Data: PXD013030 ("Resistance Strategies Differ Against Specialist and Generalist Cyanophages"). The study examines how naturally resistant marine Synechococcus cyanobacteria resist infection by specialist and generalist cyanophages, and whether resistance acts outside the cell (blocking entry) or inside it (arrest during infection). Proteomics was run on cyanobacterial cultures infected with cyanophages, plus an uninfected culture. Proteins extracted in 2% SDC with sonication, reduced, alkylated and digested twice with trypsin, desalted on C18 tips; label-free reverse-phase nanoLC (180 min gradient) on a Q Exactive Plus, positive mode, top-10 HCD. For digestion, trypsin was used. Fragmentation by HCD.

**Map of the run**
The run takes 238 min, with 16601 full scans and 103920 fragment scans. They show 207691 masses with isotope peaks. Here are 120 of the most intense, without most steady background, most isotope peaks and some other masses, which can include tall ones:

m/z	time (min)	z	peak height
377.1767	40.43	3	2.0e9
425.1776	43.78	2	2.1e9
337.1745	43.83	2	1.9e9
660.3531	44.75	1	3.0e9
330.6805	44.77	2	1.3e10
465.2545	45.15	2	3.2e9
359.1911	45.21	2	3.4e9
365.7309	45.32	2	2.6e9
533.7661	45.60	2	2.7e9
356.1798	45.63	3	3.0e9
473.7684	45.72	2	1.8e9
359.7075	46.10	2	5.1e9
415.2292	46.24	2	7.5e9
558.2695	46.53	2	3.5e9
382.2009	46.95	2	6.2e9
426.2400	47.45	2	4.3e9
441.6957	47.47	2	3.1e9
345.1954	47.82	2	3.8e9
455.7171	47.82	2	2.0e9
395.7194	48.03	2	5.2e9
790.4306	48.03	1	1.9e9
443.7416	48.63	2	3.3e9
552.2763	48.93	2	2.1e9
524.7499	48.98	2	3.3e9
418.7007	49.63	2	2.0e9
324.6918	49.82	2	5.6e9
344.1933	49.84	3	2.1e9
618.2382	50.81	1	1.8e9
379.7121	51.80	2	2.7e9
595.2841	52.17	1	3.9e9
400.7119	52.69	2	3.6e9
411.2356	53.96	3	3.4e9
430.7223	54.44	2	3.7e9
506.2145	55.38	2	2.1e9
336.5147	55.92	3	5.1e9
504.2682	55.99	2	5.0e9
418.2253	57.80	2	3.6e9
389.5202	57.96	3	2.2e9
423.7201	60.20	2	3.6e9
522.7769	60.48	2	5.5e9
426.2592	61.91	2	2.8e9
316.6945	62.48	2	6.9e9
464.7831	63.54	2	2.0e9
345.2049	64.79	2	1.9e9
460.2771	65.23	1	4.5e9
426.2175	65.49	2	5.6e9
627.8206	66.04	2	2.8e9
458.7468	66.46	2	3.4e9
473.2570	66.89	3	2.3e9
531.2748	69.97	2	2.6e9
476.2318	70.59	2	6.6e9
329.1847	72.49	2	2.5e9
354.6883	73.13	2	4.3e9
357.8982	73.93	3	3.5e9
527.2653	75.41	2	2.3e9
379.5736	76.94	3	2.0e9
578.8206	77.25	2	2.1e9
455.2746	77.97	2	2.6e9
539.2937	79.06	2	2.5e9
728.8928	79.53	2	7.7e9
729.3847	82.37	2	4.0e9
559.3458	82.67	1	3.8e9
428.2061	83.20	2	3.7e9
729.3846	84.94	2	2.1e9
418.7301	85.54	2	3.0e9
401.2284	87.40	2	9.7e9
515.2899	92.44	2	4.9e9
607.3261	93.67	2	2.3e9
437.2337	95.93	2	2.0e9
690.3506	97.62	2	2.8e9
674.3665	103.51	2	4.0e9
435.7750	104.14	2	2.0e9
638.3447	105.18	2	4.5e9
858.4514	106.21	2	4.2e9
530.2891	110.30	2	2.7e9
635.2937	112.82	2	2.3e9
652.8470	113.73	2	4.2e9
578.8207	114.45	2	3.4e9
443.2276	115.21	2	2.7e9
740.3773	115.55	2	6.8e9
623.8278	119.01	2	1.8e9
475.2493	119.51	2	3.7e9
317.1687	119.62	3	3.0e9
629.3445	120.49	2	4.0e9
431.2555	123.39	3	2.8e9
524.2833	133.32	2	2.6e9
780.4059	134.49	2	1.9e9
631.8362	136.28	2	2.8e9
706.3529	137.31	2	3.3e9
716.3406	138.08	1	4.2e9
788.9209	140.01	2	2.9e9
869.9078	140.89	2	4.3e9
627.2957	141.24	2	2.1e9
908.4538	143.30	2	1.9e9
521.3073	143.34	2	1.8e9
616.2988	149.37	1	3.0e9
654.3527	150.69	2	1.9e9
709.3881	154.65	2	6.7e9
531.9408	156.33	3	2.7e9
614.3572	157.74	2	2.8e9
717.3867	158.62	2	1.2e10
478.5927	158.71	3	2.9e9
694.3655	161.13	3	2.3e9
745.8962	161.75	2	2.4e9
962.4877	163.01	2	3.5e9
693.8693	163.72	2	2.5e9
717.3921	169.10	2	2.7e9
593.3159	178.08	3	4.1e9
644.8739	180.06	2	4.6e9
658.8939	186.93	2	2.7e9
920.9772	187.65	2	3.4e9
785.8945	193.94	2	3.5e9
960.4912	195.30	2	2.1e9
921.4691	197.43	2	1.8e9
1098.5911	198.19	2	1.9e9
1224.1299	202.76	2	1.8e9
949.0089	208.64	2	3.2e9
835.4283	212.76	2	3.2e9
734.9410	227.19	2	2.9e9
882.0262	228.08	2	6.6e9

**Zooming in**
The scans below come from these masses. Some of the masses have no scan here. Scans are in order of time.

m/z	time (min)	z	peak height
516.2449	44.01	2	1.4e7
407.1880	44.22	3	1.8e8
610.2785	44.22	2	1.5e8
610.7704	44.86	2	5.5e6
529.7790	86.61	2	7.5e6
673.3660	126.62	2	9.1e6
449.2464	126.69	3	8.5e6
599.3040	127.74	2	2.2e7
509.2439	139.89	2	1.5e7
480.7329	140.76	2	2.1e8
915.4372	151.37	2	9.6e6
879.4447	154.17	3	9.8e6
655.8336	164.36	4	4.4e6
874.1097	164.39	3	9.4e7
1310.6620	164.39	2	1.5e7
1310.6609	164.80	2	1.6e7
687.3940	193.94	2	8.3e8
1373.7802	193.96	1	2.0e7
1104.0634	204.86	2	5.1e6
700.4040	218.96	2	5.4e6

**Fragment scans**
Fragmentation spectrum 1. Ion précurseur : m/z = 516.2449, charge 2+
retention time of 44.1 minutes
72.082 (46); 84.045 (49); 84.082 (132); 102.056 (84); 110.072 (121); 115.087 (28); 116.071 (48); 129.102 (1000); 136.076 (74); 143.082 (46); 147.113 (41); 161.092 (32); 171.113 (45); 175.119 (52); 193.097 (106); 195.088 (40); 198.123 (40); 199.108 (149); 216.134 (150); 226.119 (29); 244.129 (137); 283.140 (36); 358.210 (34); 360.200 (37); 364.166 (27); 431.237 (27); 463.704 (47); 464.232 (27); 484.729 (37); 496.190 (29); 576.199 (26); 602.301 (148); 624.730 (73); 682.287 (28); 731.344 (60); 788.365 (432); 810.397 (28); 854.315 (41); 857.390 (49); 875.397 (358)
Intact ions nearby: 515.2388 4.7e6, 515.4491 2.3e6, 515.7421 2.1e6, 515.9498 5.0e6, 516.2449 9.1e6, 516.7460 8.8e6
Possible identities:
* (cam)-VSGEGNAGQR (likely)
Matched peaks:
175.119  y1
360.200  y3
431.237  y4
602.301  y6
731.344  y7
788.365  y8
875.397  y9
244.129  b2
226.119  b2-H2O
283.140  b3-H2O
129.102  a1
216.134  a2
72.082  V immonium
84.045  E-H2O immonium
102.056  E immonium

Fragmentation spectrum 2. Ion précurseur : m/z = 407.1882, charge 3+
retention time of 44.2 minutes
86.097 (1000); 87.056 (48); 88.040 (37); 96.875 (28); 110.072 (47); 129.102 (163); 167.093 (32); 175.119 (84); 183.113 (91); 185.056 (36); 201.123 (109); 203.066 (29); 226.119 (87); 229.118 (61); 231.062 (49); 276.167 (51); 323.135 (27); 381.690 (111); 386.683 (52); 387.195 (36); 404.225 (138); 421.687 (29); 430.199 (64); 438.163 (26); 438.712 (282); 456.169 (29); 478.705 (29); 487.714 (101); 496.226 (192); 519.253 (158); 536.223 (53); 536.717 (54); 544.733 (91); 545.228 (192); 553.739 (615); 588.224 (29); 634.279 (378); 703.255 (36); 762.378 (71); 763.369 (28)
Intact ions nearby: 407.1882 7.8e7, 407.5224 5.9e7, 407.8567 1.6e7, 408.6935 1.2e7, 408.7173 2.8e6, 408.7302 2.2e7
Possible identities:
* LDDNKDDQTR (very likely)
Matched peaks:
175.119  y1
276.167  y2
404.225  y3
519.253  y4
634.279  y5
762.378  y6
381.690  y6++
438.712  y7++
496.226  y8++
553.739  y9++
229.118  b2
387.195  y3-NH3
430.199  y7-NH3++
487.714  y8-NH3++
544.733  y9-H2O++
545.228  y9-NH3++
201.123  a2
203.066  int(DD-CO)
231.062  int(DD)
86.097  L/I immonium
87.056  N immonium
88.040  D immonium

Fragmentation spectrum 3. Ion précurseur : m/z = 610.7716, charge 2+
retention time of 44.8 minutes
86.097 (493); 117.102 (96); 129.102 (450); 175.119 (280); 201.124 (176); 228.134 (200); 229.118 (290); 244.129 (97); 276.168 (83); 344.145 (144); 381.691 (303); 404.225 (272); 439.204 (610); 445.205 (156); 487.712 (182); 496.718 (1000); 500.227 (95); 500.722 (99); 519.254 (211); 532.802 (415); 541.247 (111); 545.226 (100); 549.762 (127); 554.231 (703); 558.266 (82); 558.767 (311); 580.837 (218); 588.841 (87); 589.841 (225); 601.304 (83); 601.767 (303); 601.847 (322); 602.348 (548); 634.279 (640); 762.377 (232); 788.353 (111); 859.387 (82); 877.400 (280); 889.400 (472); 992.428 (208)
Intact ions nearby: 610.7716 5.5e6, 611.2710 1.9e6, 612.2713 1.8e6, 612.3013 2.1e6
Against scan 2, the neutral mass is about 0.99 Da heavier. The peaks in common include that scan's b2, y1, y2, y3, y4, y5, y6 and y6++. Shifted by that mass, divided by the ion's charge: scan 2's y7++ to 439.204, y8++ to 496.718, y9++ to 554.231.
Possible identities:
* LDDN(deam)KDDQTR (near certain)
Matched peaks:
175.119  y1
276.168  y2
404.225  y3
519.254  y4
634.279  y5
762.377  y6
381.691  y6++
877.400  y7
439.204  y7++
992.428  y8
496.718  y8++
554.231  y9++
229.118  b2
344.145  b3
859.387  y7-H2O
487.712  y8-H2O++
545.226  y9-H2O++
201.124  a2
601.767  parent-H2O++
244.129  int(N(deam)K)
86.097  L/I immonium

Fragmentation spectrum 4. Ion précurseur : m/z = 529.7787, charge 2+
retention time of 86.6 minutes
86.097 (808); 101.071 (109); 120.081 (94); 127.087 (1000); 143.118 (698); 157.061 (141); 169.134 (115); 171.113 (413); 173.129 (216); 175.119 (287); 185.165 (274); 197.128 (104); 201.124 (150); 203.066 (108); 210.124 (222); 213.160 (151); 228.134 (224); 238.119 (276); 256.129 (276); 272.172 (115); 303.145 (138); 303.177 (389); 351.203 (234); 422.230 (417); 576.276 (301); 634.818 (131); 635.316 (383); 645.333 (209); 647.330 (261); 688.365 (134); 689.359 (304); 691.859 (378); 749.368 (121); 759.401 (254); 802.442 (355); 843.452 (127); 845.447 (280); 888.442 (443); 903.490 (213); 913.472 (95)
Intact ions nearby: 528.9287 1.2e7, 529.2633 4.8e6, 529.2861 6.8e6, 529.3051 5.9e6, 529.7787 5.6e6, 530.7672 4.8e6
Possible identities:
* AVEADDALVR (very likely)
Matched peaks:
175.119  y1
688.365  y6
759.401  y7
888.442  y8
171.113  b2
143.118  a2
86.097  L/I immonium

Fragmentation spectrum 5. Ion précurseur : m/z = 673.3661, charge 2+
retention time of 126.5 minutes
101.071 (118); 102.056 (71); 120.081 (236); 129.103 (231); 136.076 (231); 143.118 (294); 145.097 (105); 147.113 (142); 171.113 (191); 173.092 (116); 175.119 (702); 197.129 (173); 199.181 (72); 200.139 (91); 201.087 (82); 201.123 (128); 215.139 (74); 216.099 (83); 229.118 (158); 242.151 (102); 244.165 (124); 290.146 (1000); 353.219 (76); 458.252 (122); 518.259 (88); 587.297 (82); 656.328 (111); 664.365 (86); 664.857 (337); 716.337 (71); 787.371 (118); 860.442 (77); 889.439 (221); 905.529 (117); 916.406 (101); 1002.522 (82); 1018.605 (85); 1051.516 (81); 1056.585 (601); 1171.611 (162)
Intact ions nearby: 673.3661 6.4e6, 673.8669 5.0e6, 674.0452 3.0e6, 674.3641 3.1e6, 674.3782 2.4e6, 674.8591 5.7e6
Possible identities:
* RSVPQIFIDDR (very likely)
Matched peaks:
175.119  y1
290.146  y2
518.259  y4
1056.585  b9
1171.611  b10
889.439  y7-NH3
664.365  parent-H2O++
664.857  parent-NH3++
197.129  int(VP)
201.123  int(ID-CO)
229.118  int(ID)
242.151  int(QI)
101.071  Q immonium
120.081  F immonium

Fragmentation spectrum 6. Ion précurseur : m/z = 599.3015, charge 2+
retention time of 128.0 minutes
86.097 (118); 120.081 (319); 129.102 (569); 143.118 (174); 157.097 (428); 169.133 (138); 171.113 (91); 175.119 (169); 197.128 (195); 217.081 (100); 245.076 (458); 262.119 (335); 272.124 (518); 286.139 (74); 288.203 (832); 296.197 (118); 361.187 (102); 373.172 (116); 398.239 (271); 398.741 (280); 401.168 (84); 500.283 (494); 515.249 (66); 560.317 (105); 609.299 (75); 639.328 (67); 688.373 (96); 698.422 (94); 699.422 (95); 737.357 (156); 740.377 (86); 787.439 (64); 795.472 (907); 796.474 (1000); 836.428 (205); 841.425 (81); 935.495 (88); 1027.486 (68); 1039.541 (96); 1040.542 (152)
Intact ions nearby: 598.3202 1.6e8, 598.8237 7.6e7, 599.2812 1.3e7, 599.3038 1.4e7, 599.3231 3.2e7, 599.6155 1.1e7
Possible identities:
* GLDATTYVAMR (very likely)
Matched peaks:
175.119  y1
639.328  y5
740.377  y6
841.425  y7
1027.486  y9
171.113  b2
286.139  b3
143.118  a2
86.097  L/I immonium
Looks chimeric with: GVDEPVVPDIR, 2+, precursor 598.32. Ions: b2 157.097, b3 272.124, y2 288.203, b4 401.168, y4 500.283, y6 698.422, y7 795.472, y9 1039.541

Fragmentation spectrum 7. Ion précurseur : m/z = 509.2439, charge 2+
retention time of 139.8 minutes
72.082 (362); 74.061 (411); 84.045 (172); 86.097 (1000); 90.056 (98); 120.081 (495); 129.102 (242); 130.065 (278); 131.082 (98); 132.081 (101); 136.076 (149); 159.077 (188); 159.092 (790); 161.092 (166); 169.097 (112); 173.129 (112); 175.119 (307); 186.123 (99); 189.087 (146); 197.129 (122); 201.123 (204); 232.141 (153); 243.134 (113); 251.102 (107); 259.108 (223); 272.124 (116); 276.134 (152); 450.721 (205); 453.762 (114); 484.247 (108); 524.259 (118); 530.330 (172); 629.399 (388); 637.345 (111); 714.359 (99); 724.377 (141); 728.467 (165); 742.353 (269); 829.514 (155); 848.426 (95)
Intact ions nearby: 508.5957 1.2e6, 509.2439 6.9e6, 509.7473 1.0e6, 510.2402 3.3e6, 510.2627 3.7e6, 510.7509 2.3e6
Possible identities: no confident match

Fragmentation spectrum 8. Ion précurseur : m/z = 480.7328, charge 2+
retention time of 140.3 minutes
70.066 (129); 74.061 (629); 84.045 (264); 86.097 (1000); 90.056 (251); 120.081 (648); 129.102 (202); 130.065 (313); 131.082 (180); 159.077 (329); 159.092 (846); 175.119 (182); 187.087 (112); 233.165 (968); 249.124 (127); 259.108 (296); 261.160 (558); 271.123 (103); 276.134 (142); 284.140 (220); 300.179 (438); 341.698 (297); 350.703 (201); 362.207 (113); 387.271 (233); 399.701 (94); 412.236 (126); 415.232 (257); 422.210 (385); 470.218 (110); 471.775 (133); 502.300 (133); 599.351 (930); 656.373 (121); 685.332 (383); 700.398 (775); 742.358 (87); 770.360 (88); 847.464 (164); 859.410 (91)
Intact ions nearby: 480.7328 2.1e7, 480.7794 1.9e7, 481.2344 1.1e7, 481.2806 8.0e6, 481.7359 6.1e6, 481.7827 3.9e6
Possible identities:
* TGDKPWWA (near certain)
Matched peaks:
90.056  y1
276.134  y2
859.410  y7
159.077  b2
685.332  b6
74.061  a1
131.082  a2
412.236  int(KPW)
470.218  int(PWW)
70.066  P immonium
159.092  W immonium

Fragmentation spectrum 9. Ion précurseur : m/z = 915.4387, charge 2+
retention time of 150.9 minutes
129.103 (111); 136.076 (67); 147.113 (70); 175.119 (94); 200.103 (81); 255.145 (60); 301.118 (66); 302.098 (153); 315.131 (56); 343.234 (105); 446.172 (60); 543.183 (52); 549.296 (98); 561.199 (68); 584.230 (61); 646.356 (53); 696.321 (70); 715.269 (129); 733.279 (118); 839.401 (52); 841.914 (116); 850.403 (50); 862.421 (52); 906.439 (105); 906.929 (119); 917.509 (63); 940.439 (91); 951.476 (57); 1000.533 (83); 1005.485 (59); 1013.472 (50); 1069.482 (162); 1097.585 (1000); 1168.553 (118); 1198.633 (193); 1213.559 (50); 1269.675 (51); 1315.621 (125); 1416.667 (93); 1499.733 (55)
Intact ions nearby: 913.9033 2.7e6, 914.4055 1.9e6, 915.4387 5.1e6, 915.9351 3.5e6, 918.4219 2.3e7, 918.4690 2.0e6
Possible identities:
* AGAMDDATPPSDAIDAALK (very likely)
Matched peaks:
147.113  y1
1000.533  y10
1097.585  y11
549.296  y11++
1198.633  y12
1269.675  y13
1499.733  y15
200.103  b3
446.172  b5
561.199  b6
733.279  b8
129.103  y1-H2O
543.183  b6-H2O
715.269  b8-H2O
906.929  parent-NH3++
302.098  int(DDA)

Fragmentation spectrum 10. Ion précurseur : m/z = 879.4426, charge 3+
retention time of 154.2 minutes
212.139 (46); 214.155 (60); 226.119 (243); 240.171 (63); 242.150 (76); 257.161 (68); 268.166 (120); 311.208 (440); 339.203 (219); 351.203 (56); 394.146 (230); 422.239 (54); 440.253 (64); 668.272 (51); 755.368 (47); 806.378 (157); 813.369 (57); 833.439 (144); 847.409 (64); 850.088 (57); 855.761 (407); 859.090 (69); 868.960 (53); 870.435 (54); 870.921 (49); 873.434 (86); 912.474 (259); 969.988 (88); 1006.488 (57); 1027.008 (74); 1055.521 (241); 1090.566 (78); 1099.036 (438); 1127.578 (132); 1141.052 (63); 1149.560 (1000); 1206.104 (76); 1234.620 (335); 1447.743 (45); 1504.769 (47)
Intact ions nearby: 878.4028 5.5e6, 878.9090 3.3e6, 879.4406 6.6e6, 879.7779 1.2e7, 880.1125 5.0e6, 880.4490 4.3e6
Possible identities: unassigned

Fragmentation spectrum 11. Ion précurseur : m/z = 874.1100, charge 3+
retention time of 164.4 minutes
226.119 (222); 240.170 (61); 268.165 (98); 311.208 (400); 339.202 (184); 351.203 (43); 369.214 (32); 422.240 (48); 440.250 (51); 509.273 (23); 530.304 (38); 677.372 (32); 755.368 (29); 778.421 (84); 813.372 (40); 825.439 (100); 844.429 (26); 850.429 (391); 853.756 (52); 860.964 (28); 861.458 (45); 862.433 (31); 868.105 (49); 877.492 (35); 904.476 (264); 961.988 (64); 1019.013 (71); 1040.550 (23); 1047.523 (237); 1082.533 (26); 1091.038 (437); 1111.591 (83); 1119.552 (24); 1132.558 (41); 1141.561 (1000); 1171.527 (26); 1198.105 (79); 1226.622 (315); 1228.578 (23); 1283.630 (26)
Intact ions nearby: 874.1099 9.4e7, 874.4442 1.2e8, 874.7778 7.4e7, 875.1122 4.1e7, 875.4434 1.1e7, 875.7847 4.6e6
Possible identities:
* APGITSGNDSAPLRGDAYVTFGLGQR (near certain)
Matched peaks:
530.304  y5
677.372  y6
778.421  y7
877.492  y8
1040.550  y9
1111.591  y10
1226.622  y11
1283.630  y12
825.439  y15++
860.964  y16++
904.476  y17++
961.988  y18++
1019.013  y19++
1047.523  y20++
1091.038  y21++
1141.561  y22++
1198.105  y23++
850.429  y25+++
226.119  b3
339.202  b4
440.250  b5
813.372  b9
755.368  b16++
1082.533  y21-NH3++
1132.558  y22-H2O++
422.240  b5-H2O
509.273  b6-H2O
311.208  a4
868.105  parent-H2O+++
268.165  int(PGI)
369.214  int(PGIT)
861.458  y16++ iso1

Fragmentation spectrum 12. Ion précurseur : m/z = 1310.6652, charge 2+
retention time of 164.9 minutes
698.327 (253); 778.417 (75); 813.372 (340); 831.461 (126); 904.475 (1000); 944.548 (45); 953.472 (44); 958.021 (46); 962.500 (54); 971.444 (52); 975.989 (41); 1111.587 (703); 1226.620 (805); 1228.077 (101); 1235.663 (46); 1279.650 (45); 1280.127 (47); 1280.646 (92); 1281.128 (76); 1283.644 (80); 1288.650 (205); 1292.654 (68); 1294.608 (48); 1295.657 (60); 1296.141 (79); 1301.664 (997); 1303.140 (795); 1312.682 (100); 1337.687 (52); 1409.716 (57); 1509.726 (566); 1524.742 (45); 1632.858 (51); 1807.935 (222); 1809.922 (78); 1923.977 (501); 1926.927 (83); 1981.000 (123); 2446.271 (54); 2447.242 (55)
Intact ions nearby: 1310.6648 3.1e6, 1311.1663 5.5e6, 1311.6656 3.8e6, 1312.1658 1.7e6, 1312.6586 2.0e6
The same neutral mass as scan 11, at another charge. Recurring here: scan 11's b9, y7, y10, y11, y12 and y17++.
Possible identities:
* APGITSGNDSAPLRGDAYVTFGLGQR (toss-up)
Matched peaks:
778.417  y7
1111.587  y10
1226.620  y11
1283.644  y12
1807.935  y17
904.475  y17++
813.372  b9
971.444  b11
1337.687  b14
1509.726  b16
1632.858  y15-NH3
953.472  y18-NH3++
1926.927  b20-NH3
1301.664  parent-H2O++

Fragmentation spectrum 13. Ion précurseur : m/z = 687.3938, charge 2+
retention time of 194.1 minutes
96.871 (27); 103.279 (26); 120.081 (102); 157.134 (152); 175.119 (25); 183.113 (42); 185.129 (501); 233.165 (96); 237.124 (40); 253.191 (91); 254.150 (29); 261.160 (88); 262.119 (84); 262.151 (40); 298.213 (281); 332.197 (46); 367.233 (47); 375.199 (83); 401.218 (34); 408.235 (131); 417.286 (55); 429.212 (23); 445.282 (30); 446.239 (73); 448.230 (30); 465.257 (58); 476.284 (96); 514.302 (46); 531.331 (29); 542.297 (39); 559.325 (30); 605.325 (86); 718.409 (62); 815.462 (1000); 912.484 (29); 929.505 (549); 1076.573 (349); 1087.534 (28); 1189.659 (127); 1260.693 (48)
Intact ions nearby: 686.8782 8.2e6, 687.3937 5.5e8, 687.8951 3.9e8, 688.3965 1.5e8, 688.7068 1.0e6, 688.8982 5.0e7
Possible identities:
* IALFNPIETISR (near certain)
Matched peaks:
175.119  y1
262.151  y2
476.284  y4
605.325  y5
718.409  y6
815.462  y7
408.235  y7++
929.505  y8
465.257  y8++
1076.573  y9
1189.659  y10
1260.693  y11
185.129  b2
298.213  b3
445.282  b4
559.325  b5
912.484  y8-NH3
542.297  b5-NH3
157.134  a2
417.286  a4
531.331  a5
233.165  int(LF-CO)
261.160  int(LF)
262.119  int(FN)
332.197  int(ALF)
446.239  int(ALFN)
120.081  F immonium

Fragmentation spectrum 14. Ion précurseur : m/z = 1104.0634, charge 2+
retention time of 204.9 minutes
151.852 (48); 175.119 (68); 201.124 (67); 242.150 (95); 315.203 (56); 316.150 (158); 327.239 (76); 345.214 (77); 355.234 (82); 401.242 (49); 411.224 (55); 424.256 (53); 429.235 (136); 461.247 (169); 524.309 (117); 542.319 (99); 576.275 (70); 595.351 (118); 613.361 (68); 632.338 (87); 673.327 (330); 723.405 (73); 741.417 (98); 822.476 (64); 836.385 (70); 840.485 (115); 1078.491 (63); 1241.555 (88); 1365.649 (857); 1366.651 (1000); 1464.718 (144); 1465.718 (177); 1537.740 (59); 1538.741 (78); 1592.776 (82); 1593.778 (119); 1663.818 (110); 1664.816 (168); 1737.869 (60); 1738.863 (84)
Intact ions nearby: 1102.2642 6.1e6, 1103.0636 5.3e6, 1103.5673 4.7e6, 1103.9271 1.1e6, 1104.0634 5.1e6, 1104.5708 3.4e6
Possible identities:
* TVDLLAQVPYC(cam)EAISEQLR with an M+2 precursor (near certain)
Matched peaks:
175.119  y1
632.338  y5
1365.649  y11
1464.718  y12
1592.776  y13
1663.818  y14
201.124  b2
316.150  b3
429.235  b4
542.319  b5
613.361  b6
741.417  b7
840.485  b8
411.224  b4-H2O
524.309  b5-H2O
595.351  b6-H2O
723.405  b7-H2O
822.476  b8-H2O
401.242  a4
242.150  int(QL)
1366.651  y11 iso1
1465.718  y12 iso1
1593.778  y13 iso1
1664.816  y14 iso1

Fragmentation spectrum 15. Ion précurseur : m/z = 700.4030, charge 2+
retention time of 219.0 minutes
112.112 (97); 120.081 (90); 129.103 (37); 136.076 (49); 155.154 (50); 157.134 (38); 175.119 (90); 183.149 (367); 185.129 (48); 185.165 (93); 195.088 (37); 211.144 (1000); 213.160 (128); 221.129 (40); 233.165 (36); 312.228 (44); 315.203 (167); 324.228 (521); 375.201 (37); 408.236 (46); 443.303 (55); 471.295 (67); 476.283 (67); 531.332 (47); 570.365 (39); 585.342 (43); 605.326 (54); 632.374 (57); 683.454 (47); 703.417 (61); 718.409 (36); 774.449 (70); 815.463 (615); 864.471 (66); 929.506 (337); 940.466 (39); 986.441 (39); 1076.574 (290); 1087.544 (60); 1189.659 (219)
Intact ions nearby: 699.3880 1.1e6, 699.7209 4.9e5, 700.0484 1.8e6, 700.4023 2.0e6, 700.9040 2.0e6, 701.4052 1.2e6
Compared with scan 13, this peptide measures about 26.02 Da heavier. Shared peaks include scan 13's y4, y5, y6, y7, y7++, y8, y9 and y10. Shifted by that mass: scan 13's b2 to 211.144, b3 to 324.228, b4 to 471.295, b5 to 585.342.
Possible identities:
* (+26)-IALFNPIETISR (very likely)
Matched peaks:
175.119  y1
476.283  y4
605.326  y5
718.409  y6
815.463  y7
408.236  y7++
929.506  y8
1076.574  y9
1189.659  y10
211.144  b2
324.228  b3
471.295  b4
585.342  b5
112.112  a1
183.149  a2
443.303  a4
157.134  int(AL-CO)
185.129  int(AL)
375.201  int(LFN)
120.081  F immonium

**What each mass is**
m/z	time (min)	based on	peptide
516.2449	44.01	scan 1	(cam)-VSGEGNAGQR (uncertain)
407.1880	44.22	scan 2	LDDNKDDQTR
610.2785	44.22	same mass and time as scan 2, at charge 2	LDDNKDDQTR
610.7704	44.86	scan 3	LDDN(deam)KDDQTR
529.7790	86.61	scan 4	AVEADDALVR
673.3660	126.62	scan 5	RSVPQIFIDDR
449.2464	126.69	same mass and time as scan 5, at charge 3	RSVPQIFIDDR
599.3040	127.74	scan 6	GLDATTYVAMR
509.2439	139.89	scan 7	unassigned
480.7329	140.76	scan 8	TGDKPWWA
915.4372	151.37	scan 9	AGAMDDATPPSDAIDAALK
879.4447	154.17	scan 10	unassigned
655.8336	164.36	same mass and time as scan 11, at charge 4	APGITSGNDSAPLRGDAYVTFGLGQR
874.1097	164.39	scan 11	APGITSGNDSAPLRGDAYVTFGLGQR
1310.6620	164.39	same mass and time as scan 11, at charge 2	APGITSGNDSAPLRGDAYVTFGLGQR
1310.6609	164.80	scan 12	APGITSGNDSAPLRGDAYVTFGLGQR (uncertain)
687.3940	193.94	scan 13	IALFNPIETISR
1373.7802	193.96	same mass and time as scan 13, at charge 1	IALFNPIETISR
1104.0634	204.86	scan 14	TVDLLAQVPYC(cam)EAISEQLR with an M+2 precursor
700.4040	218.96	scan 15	(+26)-IALFNPIETISR